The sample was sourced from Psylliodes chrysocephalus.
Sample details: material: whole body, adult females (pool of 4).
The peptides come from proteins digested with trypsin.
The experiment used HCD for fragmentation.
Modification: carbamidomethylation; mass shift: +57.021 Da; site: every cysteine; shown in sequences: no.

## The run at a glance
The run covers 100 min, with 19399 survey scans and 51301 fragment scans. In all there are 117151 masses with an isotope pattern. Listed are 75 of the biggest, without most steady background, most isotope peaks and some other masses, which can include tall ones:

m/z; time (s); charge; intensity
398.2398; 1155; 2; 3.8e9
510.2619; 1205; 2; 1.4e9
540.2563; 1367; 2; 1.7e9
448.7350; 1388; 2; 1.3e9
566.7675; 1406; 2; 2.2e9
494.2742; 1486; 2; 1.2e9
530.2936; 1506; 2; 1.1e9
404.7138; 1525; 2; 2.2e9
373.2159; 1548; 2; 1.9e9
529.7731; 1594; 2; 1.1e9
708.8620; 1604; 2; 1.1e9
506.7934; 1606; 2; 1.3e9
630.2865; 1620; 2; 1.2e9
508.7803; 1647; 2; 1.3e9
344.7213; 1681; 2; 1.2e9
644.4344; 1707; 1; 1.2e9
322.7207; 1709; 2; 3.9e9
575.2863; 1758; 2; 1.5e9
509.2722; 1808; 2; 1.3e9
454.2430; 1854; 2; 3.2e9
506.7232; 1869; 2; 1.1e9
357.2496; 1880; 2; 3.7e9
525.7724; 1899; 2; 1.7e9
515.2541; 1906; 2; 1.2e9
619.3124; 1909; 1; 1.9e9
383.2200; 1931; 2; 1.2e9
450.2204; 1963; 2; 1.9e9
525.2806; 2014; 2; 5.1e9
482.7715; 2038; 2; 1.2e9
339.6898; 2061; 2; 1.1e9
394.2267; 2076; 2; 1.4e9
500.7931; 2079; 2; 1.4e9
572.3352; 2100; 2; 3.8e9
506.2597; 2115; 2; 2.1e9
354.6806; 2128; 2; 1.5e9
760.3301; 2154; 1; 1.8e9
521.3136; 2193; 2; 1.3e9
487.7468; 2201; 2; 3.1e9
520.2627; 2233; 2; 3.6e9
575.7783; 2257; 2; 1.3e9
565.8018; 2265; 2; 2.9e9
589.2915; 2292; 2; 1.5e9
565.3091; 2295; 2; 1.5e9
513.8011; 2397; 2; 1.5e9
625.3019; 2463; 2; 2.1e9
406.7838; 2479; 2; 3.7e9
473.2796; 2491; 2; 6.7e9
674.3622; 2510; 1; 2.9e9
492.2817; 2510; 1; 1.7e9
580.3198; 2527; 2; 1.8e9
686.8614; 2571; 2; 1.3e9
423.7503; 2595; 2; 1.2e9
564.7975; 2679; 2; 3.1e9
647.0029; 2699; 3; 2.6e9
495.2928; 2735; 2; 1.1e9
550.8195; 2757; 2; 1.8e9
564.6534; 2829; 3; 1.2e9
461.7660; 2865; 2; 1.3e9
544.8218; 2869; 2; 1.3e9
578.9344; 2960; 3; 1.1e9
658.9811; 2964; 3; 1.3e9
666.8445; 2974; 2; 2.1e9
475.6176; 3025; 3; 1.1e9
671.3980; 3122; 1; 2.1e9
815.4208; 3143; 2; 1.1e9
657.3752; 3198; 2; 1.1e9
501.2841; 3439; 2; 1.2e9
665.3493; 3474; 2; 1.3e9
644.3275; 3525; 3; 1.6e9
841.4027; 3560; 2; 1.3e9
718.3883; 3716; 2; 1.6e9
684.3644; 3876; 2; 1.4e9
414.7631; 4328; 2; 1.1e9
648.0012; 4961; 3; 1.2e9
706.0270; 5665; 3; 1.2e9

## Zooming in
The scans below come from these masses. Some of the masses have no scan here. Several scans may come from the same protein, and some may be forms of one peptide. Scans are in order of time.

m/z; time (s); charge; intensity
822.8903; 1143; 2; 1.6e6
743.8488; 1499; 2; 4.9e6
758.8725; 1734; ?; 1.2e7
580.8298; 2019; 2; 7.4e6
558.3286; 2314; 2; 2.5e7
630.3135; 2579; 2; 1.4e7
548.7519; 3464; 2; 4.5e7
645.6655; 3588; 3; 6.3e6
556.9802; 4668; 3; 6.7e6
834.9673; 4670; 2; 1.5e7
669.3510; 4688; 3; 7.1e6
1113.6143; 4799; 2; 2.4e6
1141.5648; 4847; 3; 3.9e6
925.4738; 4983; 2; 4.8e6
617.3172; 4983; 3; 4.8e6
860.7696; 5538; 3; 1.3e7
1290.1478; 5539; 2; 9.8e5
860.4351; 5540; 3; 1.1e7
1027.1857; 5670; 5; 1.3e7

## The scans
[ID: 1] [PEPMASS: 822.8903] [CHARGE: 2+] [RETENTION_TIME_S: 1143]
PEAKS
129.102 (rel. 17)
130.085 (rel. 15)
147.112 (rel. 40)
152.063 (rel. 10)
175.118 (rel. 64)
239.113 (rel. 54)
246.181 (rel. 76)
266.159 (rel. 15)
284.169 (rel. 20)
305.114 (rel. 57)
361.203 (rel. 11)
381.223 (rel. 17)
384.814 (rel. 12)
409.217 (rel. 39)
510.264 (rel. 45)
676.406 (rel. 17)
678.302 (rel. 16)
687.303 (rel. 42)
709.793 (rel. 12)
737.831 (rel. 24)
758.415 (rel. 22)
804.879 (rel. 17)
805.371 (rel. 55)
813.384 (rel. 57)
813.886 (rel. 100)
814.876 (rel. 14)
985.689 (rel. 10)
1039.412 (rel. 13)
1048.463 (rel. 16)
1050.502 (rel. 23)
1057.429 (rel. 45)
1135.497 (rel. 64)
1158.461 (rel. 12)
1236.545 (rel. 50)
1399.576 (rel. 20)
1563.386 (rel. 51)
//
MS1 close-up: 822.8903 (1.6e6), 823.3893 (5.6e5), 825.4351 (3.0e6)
Rank 1: GLTHTSSDEELNDVK (confidence 99%)
Ion assignments: {"129.10": "y(1)-H2O", "130.09": "y(1)-NH3", "147.11": "y(1)", "239.11": "internal-TH", "246.18": "y(2)", "361.20": "y(3)", "381.22": "a(4)", "409.22": "b(4)", "510.26": "b(5)", "678.30": "y(12)-H2O++", "687.30": "y(12)++", "737.83": "y(13)++", "813.89": "precursor-H2O++", "1039.41": "b(10)-H2O", "1048.46": "y(9)", "1057.43": "b(10)", "1135.50": "y(10)", "1236.55": "y(11)", "1399.58": "b(13)"}

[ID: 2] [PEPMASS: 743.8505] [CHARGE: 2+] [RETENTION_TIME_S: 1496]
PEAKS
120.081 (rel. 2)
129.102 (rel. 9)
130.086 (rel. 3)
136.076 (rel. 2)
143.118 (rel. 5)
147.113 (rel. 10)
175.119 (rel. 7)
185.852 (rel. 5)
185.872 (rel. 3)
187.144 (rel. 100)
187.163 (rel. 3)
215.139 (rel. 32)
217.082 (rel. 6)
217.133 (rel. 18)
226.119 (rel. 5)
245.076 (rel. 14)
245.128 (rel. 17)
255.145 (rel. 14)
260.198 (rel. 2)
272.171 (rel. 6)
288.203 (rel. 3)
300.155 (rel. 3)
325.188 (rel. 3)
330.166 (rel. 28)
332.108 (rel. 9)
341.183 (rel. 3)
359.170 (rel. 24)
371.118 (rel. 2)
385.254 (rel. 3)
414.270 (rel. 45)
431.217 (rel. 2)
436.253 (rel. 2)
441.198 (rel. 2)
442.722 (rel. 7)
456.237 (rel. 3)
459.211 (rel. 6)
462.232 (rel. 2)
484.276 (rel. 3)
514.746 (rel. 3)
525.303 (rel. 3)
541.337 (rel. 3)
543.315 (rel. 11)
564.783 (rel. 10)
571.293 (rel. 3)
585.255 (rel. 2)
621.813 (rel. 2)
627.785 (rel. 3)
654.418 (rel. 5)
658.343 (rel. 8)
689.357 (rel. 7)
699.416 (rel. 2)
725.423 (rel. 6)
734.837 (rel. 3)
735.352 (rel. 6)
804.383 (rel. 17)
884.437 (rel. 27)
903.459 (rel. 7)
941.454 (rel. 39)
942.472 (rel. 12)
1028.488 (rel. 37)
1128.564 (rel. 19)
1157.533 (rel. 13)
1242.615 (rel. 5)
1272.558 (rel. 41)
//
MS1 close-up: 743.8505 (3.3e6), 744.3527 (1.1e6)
Rank 1: TLDESGPEDEPGIK (confidence 99%)
Ion assignments: {"129.10": "y(1)-H2O", "130.09": "y(1)-NH3", "147.11": "y(1)", "187.14": "a(2)", "215.14": "b(2)", "217.08": "internal-ES", "245.08": "internal-DE", "260.20": "y(2)", "330.17": "b(3)", "332.11": "internal-DES", "414.27": "y(4)", "431.22": "a(4)", "441.20": "b(4)-H2O", "442.72": "y(8)++", "459.21": "b(4)", "462.23": "y(9)-H2O++", "514.75": "y(10)++", "525.30": "y(5)-H2O", "543.32": "y(5)", "585.26": "b(6)-H2O", "627.79": "y(12)-H2O++", "658.34": "y(6)", "734.84": "precursor-H2O++", "884.44": "y(8)", "941.45": "y(9)", "1028.49": "y(10)", "1157.53": "y(11)", "1272.56": "y(12)"}

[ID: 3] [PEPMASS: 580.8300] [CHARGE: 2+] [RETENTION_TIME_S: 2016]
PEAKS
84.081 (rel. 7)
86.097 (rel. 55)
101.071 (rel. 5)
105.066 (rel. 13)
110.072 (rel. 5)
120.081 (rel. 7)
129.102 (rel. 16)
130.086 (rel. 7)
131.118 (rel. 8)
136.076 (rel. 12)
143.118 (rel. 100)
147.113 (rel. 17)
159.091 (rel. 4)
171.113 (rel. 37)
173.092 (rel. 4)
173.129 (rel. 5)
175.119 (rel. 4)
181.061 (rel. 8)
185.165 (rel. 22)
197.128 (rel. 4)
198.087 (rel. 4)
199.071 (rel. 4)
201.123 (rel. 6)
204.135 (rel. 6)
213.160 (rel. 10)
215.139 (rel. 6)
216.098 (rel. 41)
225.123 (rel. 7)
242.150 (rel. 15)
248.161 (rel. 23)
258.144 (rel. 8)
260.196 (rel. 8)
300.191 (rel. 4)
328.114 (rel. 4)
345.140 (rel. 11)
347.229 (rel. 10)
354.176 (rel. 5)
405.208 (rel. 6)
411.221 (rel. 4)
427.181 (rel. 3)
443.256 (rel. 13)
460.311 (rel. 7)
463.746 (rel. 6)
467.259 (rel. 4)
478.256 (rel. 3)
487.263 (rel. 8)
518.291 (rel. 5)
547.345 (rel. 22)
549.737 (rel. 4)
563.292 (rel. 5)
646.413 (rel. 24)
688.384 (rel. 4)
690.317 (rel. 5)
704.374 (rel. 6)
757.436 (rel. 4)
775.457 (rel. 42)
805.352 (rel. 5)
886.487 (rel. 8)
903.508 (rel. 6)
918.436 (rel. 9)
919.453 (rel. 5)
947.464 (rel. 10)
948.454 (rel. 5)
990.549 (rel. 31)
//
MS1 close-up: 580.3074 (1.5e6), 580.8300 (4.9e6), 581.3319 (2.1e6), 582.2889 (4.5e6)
Rank 1: GISQEVSLVTK (confidence 99%)
Ion assignments: {"84.08": "Imm-K-NH3", "86.10": "Imm-L/I", "101.07": "Imm-Q", "129.10": "y(1)-H2O", "130.09": "y(1)-NH3", "143.12": "a(2)", "147.11": "y(1)", "171.11": "b(2)", "173.13": "internal-IS-CO", "198.09": "internal-SQ-H2O", "201.12": "internal-IS", "216.10": "internal-SQ", "248.16": "y(2)", "258.14": "b(3)", "300.19": "internal-VSL", "345.14": "internal-SQE", "347.23": "y(3)", "443.26": "y(8)-H2O++", "460.31": "y(4)", "487.26": "y(9)-NH3++", "547.35": "y(5)", "646.41": "y(6)", "775.46": "y(7)", "886.49": "y(8)-NH3", "903.51": "y(8)", "990.55": "y(9)"}
Another precursor seems to contribute: VLNEWINSGK (2+), giving y(2) 204.14, b(2) 213.16, y(4) 405.21, y(5) 518.29, y(6) 704.37, y(8) 947.46

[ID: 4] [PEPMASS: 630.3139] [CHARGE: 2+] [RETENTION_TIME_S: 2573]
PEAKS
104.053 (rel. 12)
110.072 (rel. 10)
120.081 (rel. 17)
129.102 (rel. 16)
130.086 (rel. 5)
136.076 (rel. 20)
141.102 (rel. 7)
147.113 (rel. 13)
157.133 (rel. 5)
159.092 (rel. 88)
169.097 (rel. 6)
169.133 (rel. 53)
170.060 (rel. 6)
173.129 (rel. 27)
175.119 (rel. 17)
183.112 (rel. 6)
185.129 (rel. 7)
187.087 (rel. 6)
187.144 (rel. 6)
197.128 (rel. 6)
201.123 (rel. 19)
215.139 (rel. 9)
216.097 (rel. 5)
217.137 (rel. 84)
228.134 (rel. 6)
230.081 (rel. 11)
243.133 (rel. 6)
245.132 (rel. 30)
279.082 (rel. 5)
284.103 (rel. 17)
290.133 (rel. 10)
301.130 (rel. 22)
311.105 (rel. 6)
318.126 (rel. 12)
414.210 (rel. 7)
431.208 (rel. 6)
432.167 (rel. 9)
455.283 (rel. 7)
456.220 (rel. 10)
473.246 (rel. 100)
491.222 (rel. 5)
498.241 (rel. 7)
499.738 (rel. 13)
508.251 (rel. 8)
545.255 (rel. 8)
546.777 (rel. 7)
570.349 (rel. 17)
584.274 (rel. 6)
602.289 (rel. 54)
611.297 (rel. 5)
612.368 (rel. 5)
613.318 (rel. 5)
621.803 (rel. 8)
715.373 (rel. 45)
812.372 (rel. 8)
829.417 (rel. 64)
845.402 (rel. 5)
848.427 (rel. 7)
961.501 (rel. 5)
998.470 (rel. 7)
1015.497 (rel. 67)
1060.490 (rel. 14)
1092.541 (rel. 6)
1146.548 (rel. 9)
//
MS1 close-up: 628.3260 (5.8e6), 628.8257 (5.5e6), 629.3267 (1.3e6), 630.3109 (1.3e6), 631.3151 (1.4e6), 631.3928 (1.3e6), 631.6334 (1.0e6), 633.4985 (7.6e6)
Rank 1: IMWNLEPNSR (confidence 99%)
Ion assignments: {"104.05": "Imm-M", "159.09": "Imm-W", "175.12": "y(1)", "215.14": "internal-LE-CO", "217.14": "a(2)", "228.13": "internal-NL", "243.13": "internal-LE", "245.13": "b(2)", "290.13": "internal-MW-CO", "301.13": "internal-WN", "318.13": "internal-MW", "431.21": "b(3)", "432.17": "internal-MWN", "456.22": "y(4)-NH3", "473.25": "y(4)", "499.74": "y(8)-NH3++", "508.25": "y(8)++", "545.26": "b(4)", "584.27": "y(5)-H2O", "602.29": "y(5)", "621.80": "precursor-NH3++", "715.37": "y(6)", "829.42": "y(7)", "998.47": "b(8)", "1015.50": "y(8)"}

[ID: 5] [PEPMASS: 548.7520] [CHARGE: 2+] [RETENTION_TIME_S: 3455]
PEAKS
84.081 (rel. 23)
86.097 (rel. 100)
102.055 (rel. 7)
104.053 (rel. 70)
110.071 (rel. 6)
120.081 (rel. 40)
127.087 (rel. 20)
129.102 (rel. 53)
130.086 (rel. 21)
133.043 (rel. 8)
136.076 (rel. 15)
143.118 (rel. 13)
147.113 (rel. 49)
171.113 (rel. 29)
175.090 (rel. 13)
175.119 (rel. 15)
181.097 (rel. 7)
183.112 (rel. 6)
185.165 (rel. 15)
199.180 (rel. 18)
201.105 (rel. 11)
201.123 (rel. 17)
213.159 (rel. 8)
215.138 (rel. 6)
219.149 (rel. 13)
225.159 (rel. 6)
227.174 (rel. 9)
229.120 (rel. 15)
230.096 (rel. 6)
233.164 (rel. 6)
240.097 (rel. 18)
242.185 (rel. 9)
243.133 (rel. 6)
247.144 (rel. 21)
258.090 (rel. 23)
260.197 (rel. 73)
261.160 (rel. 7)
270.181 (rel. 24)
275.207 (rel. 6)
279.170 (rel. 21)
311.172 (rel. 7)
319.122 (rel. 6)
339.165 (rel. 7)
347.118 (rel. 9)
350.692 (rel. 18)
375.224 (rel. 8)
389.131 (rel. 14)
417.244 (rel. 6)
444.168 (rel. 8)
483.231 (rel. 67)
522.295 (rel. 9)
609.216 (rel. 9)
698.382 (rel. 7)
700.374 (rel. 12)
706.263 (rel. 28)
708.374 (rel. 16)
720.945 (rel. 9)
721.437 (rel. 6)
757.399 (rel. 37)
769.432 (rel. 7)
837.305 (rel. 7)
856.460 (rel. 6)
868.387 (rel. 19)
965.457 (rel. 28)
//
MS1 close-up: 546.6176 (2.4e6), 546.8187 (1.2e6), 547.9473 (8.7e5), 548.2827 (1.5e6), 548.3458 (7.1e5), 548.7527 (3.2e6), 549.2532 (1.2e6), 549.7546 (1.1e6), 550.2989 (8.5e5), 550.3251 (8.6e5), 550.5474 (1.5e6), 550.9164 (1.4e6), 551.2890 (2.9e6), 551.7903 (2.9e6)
Rank 1: MPCWFDLK (confidence 99%)
Ion assignments: {"84.08": "Imm-K-NH3", "86.10": "Imm-L/I", "104.05": "Imm-M", "120.08": "Imm-F", "129.10": "y(1)-H2O", "130.09": "y(1)-NH3", "133.04": "Imm-C(cam)", "147.11": "y(1)", "201.11": "a(2)", "201.12": "internal-DL-CO", "229.12": "internal-DL", "230.10": "internal-PC-CO", "242.19": "y(2)-H2O", "258.09": "internal-PC", "260.20": "y(2)", "319.12": "internal-CW-CO", "347.12": "internal-CW", "375.22": "y(3)", "389.13": "b(3)", "444.17": "internal-PCW", "483.23": "y(7)++", "522.30": "y(4)", "609.22": "internal-CWFD", "706.26": "internal-PCWFD", "708.37": "y(5)", "837.31": "b(6)", "965.46": "y(7)"}

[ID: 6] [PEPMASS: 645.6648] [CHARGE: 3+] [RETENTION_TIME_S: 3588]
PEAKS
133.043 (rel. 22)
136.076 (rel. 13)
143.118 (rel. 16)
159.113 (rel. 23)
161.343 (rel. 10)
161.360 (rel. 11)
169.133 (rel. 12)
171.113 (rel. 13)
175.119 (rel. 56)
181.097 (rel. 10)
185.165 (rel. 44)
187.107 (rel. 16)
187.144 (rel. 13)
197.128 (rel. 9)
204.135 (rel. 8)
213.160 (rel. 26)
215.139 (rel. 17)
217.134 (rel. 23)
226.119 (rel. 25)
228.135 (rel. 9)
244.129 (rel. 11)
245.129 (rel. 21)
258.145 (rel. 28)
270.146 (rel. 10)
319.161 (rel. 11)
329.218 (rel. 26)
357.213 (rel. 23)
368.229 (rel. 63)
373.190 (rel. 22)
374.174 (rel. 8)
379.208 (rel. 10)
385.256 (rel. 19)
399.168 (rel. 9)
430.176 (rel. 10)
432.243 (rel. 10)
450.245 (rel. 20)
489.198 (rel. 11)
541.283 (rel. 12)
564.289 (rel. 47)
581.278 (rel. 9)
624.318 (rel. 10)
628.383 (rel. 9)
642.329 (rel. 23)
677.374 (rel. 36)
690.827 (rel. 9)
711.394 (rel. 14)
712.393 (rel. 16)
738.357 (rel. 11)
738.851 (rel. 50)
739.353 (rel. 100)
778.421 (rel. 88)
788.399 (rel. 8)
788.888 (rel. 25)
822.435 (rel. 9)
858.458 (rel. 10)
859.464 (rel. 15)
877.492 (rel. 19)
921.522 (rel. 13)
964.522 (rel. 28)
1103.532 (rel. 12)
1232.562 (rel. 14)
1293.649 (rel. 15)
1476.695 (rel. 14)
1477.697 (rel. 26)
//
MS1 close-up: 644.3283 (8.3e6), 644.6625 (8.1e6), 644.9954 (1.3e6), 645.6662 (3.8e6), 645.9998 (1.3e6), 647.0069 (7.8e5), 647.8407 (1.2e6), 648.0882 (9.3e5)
Rank 1: VICPTAPTMSVTLNAGFR (confidence 99%)
Ion assignments: {"133.04": "Imm-C(cam)", "175.12": "y(1)", "185.17": "a(2)", "213.16": "b(2)", "270.15": "internal-PTA", "373.19": "b(3)", "379.21": "y(3)", "430.18": "internal-CPTA", "450.25": "y(4)", "564.29": "y(5)", "624.32": "b(6)-H2O", "642.33": "b(6)", "677.37": "y(6)", "778.42": "y(7)", "877.49": "y(8)", "964.52": "y(9)"}

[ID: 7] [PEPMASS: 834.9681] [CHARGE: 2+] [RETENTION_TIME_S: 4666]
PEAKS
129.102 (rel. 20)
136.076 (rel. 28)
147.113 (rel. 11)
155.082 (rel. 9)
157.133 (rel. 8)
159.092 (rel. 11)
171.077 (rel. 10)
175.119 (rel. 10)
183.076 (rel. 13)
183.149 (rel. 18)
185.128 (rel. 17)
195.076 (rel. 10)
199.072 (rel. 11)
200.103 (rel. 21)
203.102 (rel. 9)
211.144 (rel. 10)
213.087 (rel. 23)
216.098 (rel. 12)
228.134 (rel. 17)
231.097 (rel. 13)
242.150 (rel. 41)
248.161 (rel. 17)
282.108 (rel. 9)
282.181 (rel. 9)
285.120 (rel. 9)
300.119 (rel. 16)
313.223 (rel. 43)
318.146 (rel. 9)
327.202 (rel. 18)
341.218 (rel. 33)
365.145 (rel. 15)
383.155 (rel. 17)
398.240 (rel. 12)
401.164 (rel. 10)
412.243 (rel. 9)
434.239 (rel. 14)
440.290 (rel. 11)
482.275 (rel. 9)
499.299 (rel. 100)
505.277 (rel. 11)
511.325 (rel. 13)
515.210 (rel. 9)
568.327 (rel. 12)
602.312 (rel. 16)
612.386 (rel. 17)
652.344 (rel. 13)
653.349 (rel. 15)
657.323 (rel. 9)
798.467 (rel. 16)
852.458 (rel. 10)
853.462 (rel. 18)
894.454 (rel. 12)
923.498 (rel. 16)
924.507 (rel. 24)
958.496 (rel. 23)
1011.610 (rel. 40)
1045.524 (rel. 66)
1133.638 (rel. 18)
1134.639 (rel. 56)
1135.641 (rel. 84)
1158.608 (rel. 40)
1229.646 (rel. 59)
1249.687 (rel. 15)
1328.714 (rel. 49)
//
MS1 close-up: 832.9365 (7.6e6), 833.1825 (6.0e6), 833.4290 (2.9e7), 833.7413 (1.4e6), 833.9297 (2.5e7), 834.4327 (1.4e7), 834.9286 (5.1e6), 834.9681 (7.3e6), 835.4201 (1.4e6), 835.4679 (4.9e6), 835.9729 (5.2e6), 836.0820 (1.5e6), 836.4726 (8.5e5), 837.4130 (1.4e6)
Rank 1: LAGVVALSCWLPLNR (confidence 99%)
Ion assignments: {"157.13": "a(2)", "159.09": "Imm-W", "175.12": "y(1)", "183.15": "internal-LP-CO", "185.13": "b(2)", "211.14": "internal-LP", "228.13": "internal-LN", "242.15": "b(3)", "313.22": "a(4)", "327.20": "internal-AGVV", "341.22": "b(4)", "440.29": "b(5)", "482.28": "y(4)-NH3", "499.30": "y(4)", "511.33": "b(6)", "612.39": "y(5)", "798.47": "y(6)", "853.46": "b(9)-H2O", "958.50": "y(7)", "1045.52": "y(8)", "1158.61": "y(9)", "1229.65": "y(10)", "1249.69": "b(12)-H2O", "1328.71": "y(11)"}

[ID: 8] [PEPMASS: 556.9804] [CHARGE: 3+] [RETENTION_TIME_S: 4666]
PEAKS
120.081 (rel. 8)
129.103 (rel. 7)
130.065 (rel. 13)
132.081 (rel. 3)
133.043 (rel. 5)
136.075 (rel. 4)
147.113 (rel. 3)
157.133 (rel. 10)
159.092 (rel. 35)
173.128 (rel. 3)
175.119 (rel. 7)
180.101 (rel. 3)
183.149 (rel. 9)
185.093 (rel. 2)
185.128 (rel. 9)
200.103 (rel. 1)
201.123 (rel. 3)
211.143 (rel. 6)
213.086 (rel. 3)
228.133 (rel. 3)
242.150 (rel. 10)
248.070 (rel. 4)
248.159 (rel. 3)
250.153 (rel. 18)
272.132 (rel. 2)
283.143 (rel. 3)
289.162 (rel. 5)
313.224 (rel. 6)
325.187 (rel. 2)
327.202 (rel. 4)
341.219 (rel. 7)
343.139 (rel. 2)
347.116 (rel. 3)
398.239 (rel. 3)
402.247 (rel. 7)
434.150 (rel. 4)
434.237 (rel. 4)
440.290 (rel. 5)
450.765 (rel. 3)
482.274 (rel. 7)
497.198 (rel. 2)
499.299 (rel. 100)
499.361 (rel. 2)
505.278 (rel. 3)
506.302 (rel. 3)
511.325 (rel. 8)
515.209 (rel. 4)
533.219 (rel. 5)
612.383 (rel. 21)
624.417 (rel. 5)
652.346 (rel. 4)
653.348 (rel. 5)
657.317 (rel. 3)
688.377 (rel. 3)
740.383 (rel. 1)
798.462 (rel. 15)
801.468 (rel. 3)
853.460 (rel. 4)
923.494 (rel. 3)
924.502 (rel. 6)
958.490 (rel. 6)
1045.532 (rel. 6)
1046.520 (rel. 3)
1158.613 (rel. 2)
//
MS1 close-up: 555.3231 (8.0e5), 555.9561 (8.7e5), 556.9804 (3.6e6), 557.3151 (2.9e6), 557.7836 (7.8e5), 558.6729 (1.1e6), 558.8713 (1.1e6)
The same neutral mass as scan 7, at another charge and at about the same time. Shared peaks include that scan's b(6), y(1), y(4), y(5), y(6), y(7), y(8) and y(9).
Rank 1: LAGVVALSCWLPLNR (confidence 99%)
Ion assignments: {"133.04": "Imm-C(cam)", "157.13": "a(2)", "159.09": "Imm-W", "173.13": "internal-LS-CO", "175.12": "y(1)", "183.15": "internal-LP-CO", "185.13": "b(2)", "201.12": "internal-LS", "211.14": "internal-LP", "228.13": "internal-LN", "242.15": "b(3)", "248.07": "internal-SC", "250.15": "y(4)++", "272.13": "y(2)-NH3", "289.16": "y(2)", "313.22": "a(4)", "325.19": "internal-PLN", "327.20": "internal-AGVV", "341.22": "b(4)", "347.12": "internal-CW", "402.25": "y(3)", "434.15": "internal-SCW", "440.29": "b(5)", "482.27": "y(4)-NH3", "499.30": "y(4)", "511.33": "b(6)", "612.38": "y(5)", "798.46": "y(6)", "853.46": "b(9)-H2O", "958.49": "y(7)", "1045.53": "y(8)", "1158.61": "y(9)"}

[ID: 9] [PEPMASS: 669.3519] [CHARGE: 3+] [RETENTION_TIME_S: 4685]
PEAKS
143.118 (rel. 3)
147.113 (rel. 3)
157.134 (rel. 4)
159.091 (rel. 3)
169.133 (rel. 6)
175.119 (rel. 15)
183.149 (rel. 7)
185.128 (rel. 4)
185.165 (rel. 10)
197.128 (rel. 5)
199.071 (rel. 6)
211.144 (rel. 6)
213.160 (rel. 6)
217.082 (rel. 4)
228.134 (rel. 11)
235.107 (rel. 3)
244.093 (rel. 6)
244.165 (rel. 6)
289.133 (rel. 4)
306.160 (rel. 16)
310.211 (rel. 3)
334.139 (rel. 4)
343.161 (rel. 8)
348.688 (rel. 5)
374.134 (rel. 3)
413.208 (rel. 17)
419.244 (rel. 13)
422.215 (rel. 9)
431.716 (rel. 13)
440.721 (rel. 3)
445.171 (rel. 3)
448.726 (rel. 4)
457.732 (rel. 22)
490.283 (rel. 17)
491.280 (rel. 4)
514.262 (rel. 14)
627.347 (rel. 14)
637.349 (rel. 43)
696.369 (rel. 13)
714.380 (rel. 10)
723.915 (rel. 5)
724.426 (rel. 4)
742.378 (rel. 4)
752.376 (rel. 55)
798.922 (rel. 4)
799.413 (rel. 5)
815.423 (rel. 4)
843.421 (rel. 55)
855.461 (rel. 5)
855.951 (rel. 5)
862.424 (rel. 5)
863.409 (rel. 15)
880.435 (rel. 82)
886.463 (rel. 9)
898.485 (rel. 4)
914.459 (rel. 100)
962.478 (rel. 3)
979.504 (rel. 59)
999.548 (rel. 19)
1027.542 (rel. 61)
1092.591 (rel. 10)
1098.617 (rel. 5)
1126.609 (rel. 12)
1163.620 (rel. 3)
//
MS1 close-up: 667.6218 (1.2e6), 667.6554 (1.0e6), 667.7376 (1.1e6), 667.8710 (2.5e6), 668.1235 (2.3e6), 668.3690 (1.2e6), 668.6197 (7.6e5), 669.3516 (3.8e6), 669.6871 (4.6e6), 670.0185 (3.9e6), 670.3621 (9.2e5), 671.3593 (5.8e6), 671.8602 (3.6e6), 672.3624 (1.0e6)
Rank 1: RLEDLSEAIVQDFAIMR (confidence 99%)
Ion assignments: {"157.13": "internal-AI-CO", "175.12": "y(1)", "185.13": "internal-AI", "185.17": "internal-IV-CO", "199.07": "internal-SE-H2O", "213.16": "internal-IV", "217.08": "internal-SE", "228.13": "internal-VQ", "244.09": "internal-QD", "289.13": "y(2)-NH3", "306.16": "y(2)", "334.14": "internal-DFA", "343.16": "internal-VQD", "348.69": "b(6)-H2O++", "413.21": "b(7)-H2O++", "419.24": "y(3)", "422.22": "b(7)++", "431.72": "y(7)-H2O++", "440.72": "y(7)++", "448.73": "b(8)-H2O++", "457.73": "b(8)++", "490.28": "y(4)", "514.26": "b(4)", "627.35": "b(5)", "637.35": "y(5)", "696.37": "b(6)-H2O", "714.38": "b(6)", "752.38": "y(6)", "815.42": "a(7)", "843.42": "b(7)", "862.42": "y(7)-H2O", "863.41": "y(7)-NH3", "880.44": "y(7)", "886.46": "a(8)", "914.46": "b(8)", "962.48": "y(8)-NH3", "979.50": "y(8)", "999.55": "a(9)", "1027.54": "b(9)", "1092.59": "y(9)", "1098.62": "a(10)", "1126.61": "b(10)", "1163.62": "y(10)"}

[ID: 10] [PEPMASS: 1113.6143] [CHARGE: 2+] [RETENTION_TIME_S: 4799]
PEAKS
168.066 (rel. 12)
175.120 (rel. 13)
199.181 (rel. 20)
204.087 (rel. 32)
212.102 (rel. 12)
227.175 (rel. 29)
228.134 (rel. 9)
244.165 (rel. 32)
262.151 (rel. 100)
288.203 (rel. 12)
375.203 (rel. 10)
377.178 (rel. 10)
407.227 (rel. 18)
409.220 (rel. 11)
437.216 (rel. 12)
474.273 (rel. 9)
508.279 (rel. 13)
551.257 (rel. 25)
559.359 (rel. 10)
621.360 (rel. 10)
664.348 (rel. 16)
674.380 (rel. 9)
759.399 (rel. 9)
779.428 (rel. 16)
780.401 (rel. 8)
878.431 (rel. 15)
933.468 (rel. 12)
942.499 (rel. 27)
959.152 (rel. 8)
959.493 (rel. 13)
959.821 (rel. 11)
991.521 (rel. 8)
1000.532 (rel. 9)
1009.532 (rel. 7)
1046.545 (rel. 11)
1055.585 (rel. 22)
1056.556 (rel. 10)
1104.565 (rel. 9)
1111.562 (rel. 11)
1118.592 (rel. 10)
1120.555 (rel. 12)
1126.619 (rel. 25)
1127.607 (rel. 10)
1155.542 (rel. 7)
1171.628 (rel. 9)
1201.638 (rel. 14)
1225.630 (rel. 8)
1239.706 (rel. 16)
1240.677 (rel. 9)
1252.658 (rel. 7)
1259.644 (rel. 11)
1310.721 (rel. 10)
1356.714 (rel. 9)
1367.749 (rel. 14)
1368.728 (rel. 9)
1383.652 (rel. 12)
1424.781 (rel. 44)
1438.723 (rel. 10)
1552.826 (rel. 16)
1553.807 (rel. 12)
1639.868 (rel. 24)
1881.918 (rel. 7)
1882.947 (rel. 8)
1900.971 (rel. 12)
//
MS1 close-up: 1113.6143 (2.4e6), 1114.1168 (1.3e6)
Rank 1: ILVGGFSQGGALALYSALTYPK (confidence 99%)
Ion assignments: {"199.18": "a(2)", "227.18": "b(2)", "244.17": "y(2)", "407.23": "y(3)", "508.28": "y(4)", "621.36": "y(5)", "674.38": "b(7)", "779.43": "y(7)", "942.50": "y(8)", "991.52": "y(20)-H2O++", "1000.53": "y(20)++", "1055.59": "y(9)", "1126.62": "y(10)", "1171.63": "b(13)", "1239.71": "y(11)", "1310.72": "y(12)", "1367.75": "y(13)", "1424.78": "y(14)", "1552.83": "y(15)", "1639.87": "y(16)", "1882.95": "y(19)-H2O", "1900.97": "y(19)"}

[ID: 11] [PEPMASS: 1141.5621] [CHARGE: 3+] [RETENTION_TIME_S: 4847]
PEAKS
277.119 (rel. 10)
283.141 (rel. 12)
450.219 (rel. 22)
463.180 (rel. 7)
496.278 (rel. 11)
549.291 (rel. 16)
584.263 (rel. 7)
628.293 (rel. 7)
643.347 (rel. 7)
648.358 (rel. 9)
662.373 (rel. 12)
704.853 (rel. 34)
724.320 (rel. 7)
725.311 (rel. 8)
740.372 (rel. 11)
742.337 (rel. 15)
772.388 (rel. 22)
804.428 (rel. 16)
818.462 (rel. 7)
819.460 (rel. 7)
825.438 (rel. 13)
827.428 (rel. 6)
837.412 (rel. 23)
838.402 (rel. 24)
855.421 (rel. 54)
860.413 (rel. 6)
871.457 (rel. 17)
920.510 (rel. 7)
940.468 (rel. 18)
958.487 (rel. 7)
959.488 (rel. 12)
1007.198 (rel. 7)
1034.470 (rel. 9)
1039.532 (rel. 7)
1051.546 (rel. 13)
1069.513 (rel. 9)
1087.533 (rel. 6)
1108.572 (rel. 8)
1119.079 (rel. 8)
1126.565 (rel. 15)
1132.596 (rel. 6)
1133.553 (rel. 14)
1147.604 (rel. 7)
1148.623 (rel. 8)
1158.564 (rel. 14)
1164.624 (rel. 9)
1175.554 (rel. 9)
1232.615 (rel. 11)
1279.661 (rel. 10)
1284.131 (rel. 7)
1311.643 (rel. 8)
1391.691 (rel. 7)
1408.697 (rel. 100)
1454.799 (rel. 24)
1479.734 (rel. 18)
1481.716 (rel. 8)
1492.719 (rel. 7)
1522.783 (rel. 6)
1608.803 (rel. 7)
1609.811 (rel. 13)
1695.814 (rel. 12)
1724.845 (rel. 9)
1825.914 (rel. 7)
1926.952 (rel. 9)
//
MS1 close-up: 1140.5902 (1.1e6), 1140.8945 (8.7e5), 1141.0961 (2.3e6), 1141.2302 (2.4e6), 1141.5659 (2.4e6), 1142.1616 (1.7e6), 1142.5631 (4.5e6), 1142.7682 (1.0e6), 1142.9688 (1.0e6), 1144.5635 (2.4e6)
Rank 1: EELQQNIPVIGEFEVSEAPGQSVDYLVTDSK selected as M+2 (confidence 99%)
Ion assignments: {"277.12": "internal-EF", "283.14": "internal-PGQ", "450.22": "y(4)", "463.18": "internal-GEFE", "496.28": "internal-PVIGE", "549.29": "y(5)", "628.29": "b(5)", "643.35": "internal-PVIGEF", "662.37": "y(6)", "704.85": "y(13)++", "724.32": "b(6)-H2O", "725.31": "b(6)-NH3", "740.37": "y(14)++", "742.34": "b(6)", "825.44": "y(7)", "827.43": "a(7)", "837.41": "b(7)-H2O", "838.40": "b(7)-NH3", "855.42": "b(7)", "940.47": "y(8)", "1039.53": "y(9)", "1051.55": "b(9)", "1126.57": "y(10)", "1147.60": "b(10)-NH3", "1164.62": "b(10)", "1311.64": "y(12)", "1408.70": "y(13)", "1479.73": "y(14)", "1695.81": "y(16)"}

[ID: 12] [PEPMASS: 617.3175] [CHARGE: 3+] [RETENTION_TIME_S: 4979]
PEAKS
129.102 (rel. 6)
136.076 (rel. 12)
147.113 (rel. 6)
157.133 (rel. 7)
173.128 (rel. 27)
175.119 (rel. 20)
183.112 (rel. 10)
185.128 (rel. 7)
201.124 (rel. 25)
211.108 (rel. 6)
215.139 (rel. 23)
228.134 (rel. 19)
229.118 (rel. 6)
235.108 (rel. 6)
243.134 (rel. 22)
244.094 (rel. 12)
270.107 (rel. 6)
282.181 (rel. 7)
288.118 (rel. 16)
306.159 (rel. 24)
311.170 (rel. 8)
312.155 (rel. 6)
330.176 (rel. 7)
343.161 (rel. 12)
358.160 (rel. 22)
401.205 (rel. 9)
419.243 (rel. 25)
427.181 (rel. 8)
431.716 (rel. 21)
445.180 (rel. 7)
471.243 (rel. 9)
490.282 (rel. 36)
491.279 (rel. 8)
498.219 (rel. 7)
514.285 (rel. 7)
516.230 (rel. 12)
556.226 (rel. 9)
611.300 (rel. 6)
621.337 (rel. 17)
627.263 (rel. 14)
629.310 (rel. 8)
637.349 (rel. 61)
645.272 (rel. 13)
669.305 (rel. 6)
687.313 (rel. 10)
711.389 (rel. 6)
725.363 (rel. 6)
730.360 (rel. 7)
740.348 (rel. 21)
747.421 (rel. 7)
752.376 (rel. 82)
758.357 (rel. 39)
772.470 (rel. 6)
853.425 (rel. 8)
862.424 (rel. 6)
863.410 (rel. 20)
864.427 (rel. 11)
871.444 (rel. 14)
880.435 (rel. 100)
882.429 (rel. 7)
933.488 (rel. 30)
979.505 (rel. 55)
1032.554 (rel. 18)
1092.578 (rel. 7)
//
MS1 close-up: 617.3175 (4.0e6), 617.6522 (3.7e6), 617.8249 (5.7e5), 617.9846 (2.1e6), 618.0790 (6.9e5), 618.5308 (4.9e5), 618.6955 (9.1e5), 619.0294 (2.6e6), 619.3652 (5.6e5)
Against scan 9, the neutral mass is about 156.10 Da lighter. Shared peaks include scan 9's y(2), y(3), y(4), y(5), y(6), y(7), y(8) and y(9). Shifted by that mass: that scan's b(4) to 358.16 (b(3) here), b(5) to 471.24 (b(4) here), b(7) to 687.31 (b(6) here), b(8) to 758.36 (b(7) here), b(9) to 871.44 (b(8) here).
Rank 1: LEDLSEAIVQDFAIMR (confidence 99%)
Ion assignments: {"157.13": "internal-AI-CO", "173.13": "internal-LS-CO", "175.12": "y(1)", "183.11": "internal-LS-H2O", "185.13": "internal-AI", "201.12": "internal-LS", "215.14": "a(2)", "228.13": "internal-VQ", "229.12": "internal-DL", "243.13": "b(2)", "244.09": "internal-QD", "270.11": "internal-SEA-H2O", "288.12": "internal-SEA", "306.16": "y(2)", "343.16": "internal-VQD", "358.16": "b(3)", "401.21": "internal-LSEA", "419.24": "y(3)", "431.72": "y(7)-H2O++", "471.24": "b(4)", "490.28": "y(4)", "637.35": "y(5)", "669.31": "b(6)-H2O", "687.31": "b(6)", "730.36": "a(7)", "740.35": "b(7)-H2O", "752.38": "y(6)", "758.36": "b(7)", "853.43": "b(8)-H2O", "862.42": "y(7)-H2O", "863.41": "y(7)-NH3", "871.44": "b(8)", "880.44": "y(7)", "979.51": "y(8)", "1092.58": "y(9)"}

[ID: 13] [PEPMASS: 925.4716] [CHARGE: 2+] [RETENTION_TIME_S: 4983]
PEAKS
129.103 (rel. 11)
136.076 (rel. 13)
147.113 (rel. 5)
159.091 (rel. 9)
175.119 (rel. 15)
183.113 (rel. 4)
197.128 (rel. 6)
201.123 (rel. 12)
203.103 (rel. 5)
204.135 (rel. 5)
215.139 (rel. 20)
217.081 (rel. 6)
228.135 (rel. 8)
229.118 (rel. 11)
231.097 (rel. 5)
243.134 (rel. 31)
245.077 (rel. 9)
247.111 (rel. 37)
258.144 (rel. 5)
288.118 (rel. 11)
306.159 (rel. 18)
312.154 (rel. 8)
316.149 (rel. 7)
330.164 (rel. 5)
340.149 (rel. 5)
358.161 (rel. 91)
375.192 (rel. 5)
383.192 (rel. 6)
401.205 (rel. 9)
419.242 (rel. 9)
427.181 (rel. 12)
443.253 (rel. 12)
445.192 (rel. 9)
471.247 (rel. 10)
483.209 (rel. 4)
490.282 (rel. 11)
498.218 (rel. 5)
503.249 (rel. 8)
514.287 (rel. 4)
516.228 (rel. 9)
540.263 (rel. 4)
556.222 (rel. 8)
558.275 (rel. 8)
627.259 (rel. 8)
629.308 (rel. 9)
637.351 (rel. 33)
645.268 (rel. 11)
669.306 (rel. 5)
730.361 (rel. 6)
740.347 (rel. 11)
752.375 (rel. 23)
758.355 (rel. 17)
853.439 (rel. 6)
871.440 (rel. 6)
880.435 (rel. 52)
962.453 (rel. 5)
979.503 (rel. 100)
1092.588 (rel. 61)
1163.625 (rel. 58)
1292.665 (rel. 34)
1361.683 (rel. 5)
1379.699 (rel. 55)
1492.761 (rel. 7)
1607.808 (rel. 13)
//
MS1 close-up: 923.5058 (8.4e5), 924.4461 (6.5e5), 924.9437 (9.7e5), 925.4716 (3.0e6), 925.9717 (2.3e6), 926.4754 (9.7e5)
The same neutral mass as scan 12, at another charge and at about the same time. The peaks in common include scan 12's y(2), y(3), y(4), y(5), y(6), y(7), y(8) and y(9).
Rank 1: LEDLSEAIVQDFAIMR (confidence 99%)
Ion assignments: {"175.12": "y(1)", "183.11": "internal-LS-H2O", "201.12": "internal-LS", "215.14": "a(2)", "217.08": "internal-SE", "228.14": "internal-VQ", "229.12": "internal-DL", "243.13": "b(2)", "245.08": "internal-ED", "288.12": "internal-SEA", "306.16": "y(2)", "316.15": "internal-DLS", "330.16": "a(3)", "340.15": "b(3)-H2O", "358.16": "b(3)", "401.21": "internal-LSEA", "419.24": "y(3)", "443.25": "a(4)", "445.19": "internal-EDLS", "471.25": "b(4)", "490.28": "y(4)", "540.26": "b(5)-H2O", "558.28": "b(5)", "637.35": "y(5)", "669.31": "b(6)-H2O", "730.36": "a(7)", "740.35": "b(7)-H2O", "752.38": "y(6)", "758.36": "b(7)", "871.44": "b(8)", "880.44": "y(7)", "979.50": "y(8)", "1092.59": "y(9)", "1163.63": "y(10)", "1292.67": "y(11)", "1361.68": "y(12)-H2O", "1379.70": "y(12)", "1607.81": "y(14)"}

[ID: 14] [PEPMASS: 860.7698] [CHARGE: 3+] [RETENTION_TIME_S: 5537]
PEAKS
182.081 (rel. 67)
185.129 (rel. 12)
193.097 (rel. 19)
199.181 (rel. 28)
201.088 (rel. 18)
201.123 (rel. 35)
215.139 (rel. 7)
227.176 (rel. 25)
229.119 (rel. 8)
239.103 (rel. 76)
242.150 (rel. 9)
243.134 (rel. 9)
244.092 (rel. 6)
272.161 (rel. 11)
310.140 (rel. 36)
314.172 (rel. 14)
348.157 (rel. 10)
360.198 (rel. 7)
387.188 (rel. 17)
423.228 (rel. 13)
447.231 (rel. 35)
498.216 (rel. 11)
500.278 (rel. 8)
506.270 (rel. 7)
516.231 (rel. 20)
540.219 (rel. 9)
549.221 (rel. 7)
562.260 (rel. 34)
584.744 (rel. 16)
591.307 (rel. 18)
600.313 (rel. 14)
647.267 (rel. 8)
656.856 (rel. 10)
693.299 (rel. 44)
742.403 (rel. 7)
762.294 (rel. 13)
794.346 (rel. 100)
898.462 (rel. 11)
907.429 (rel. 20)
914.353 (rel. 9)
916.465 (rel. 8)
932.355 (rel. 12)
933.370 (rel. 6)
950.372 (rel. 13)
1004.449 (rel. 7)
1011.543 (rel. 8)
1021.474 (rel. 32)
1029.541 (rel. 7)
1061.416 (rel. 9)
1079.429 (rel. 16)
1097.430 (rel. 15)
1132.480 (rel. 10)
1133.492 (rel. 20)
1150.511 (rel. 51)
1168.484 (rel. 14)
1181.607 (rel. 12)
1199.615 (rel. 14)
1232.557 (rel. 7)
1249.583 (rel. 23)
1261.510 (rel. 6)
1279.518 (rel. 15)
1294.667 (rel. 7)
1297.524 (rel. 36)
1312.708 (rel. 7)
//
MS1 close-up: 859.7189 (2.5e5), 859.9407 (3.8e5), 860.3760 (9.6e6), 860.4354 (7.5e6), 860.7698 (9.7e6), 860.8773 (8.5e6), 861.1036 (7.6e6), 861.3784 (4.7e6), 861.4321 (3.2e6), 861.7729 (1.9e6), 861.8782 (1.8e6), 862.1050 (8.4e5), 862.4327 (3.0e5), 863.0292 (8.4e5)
Rank 1: ILTGDLESSLTSLVENLTMDSANR selected as M+1 (confidence 99%)
Ion assignments: {"199.18": "a(2)", "201.12": "internal-SL", "215.14": "internal-LT", "227.18": "b(2)", "229.12": "internal-DL", "243.13": "internal-LE", "244.09": "internal-EN", "272.16": "internal-LTG", "360.20": "y(3)", "387.19": "internal-LTGD", "447.23": "y(4)", "500.28": "b(5)", "562.26": "y(5)", "693.30": "y(6)", "742.40": "b(7)", "794.35": "y(7)", "898.46": "b(9)-H2O", "907.43": "y(8)", "916.47": "b(9)", "1004.45": "y(9)-NH3", "1011.54": "b(10)-H2O", "1021.47": "y(9)", "1029.54": "b(10)", "1133.49": "y(10)-NH3", "1150.51": "y(10)", "1199.62": "b(12)-H2O", "1232.56": "y(11)-NH3", "1249.58": "y(11)", "1312.71": "b(13)-H2O"}

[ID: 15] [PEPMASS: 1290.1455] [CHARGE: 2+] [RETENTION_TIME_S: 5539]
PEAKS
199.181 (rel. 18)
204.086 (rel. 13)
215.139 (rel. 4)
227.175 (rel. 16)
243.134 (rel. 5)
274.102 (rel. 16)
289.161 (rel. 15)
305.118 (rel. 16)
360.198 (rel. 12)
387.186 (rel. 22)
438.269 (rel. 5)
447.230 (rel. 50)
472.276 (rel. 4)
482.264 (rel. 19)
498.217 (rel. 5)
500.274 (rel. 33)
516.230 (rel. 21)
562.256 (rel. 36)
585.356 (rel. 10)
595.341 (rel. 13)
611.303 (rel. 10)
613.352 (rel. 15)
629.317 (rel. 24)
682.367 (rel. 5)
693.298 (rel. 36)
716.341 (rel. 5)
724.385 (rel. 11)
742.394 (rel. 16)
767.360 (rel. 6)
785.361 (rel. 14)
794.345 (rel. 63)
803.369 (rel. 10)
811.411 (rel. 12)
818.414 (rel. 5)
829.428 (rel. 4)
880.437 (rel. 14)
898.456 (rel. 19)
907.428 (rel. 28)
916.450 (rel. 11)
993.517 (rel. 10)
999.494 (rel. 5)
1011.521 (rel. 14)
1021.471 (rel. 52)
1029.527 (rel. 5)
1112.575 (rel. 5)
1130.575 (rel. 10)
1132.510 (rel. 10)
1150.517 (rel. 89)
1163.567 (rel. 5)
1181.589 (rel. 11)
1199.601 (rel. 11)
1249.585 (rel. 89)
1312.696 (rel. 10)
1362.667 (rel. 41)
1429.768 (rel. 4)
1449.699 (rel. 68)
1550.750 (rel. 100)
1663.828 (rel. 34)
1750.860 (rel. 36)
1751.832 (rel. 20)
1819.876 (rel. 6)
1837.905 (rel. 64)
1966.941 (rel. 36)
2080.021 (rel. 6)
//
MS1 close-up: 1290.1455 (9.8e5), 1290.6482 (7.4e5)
Rank 1: ILTGDLESSLTSLVENLTMDSANR (confidence 99%)
Ion assignments: {"199.18": "a(2)", "215.14": "internal-LT", "227.18": "b(2)", "243.13": "internal-LE", "274.10": "internal-TGD", "289.16": "y(2)", "360.20": "y(3)", "387.19": "internal-LTGD", "447.23": "y(4)", "472.28": "a(5)", "482.26": "b(5)-H2O", "500.27": "b(5)", "562.26": "y(5)", "585.36": "a(6)", "595.34": "b(6)-H2O", "613.35": "b(6)", "693.30": "y(6)", "716.34": "y(13)-H2O++", "724.39": "b(7)-H2O", "742.39": "b(7)", "767.36": "y(14)-NH3++", "794.35": "y(7)", "811.41": "b(8)-H2O", "829.43": "b(8)", "898.46": "b(9)-H2O", "907.43": "y(8)", "916.45": "b(9)", "1011.52": "b(10)-H2O", "1021.47": "y(9)", "1112.58": "b(11)-H2O", "1132.51": "y(10)-H2O", "1150.52": "y(10)", "1199.60": "b(12)-H2O", "1249.59": "y(11)", "1312.70": "b(13)-H2O", "1362.67": "y(12)", "1429.77": "b(14)", "1449.70": "y(13)", "1550.75": "y(14)", "1663.83": "y(15)", "1750.86": "y(16)", "1819.88": "y(17)-H2O", "1837.91": "y(17)", "1966.94": "y(18)", "2080.02": "y(19)"}

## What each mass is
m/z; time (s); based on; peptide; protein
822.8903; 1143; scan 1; GLTHTSSDEELNDVK; palmitoyl-protein hydrolase (A0A9P0DER5)
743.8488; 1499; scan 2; TLDESGPEDEPGIK; palmitoyl-protein hydrolase (A0A9P0DER5)
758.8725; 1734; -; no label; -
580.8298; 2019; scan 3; GISQEVSLVTK; GOLD domain-containing protein (A0A9P0CIH2)
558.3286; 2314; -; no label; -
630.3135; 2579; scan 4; IMWNLEPNSR; GOLD domain-containing protein (A0A9P0CIH2)
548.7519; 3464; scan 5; MPCWFDLK; palmitoyl-protein hydrolase (A0A9P0DER5)
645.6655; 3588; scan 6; VICPTAPTMSVTLNAGFR; palmitoyl-protein hydrolase (A0A9P0DER5)
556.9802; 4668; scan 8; LAGVVALSCWLPLNR; palmitoyl-protein hydrolase (A0A9P0DER5)
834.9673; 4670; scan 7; LAGVVALSCWLPLNR; palmitoyl-protein hydrolase (A0A9P0DER5)
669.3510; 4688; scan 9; RLEDLSEAIVQDFAIMR; GOLD domain-containing protein (A0A9P0CIH2)
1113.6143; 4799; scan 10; ILVGGFSQGGALALYSALTYPK; palmitoyl-protein hydrolase (A0A9P0DER5)
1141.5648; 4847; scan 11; EELQQNIPVIGEFEVSEAPGQSVDYLVTDSK selected as M+2; GOLD domain-containing protein (A0A9P0CIH2)
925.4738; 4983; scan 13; LEDLSEAIVQDFAIMR; GOLD domain-containing protein (A0A9P0CIH2)
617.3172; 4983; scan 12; LEDLSEAIVQDFAIMR; GOLD domain-containing protein (A0A9P0CIH2)
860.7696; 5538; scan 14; ILTGDLESSLTSLVENLTMDSANR selected as M+1; ENTH domain-containing protein (A0A9P0G6V6)
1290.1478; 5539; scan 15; ILTGDLESSLTSLVENLTMDSANR; ENTH domain-containing protein (A0A9P0G6V6)
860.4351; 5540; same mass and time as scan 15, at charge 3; ILTGDLESSLTSLVENLTMDSANR; ENTH domain-containing protein (A0A9P0G6V6)
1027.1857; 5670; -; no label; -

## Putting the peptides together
- Scans 1, 2, 5, 6, 7, 8 and 10: 6 peptides of palmitoyl-protein hydrolase (PSYICH_LOCUS15624, A0A9P0DER5). These scans cover residues 44-83, 106-127, 129-143 and 195-209 of its 219 residues.
- Scans 3, 4, 9, 11, 12 and 13: 5 peptides of GOLD domain-containing protein (PSYICH_LOCUS3261, A0A9P0CIH2). These scans cover residues 20-29, 34-64, 103-113 and 139-155 of its 205 residues.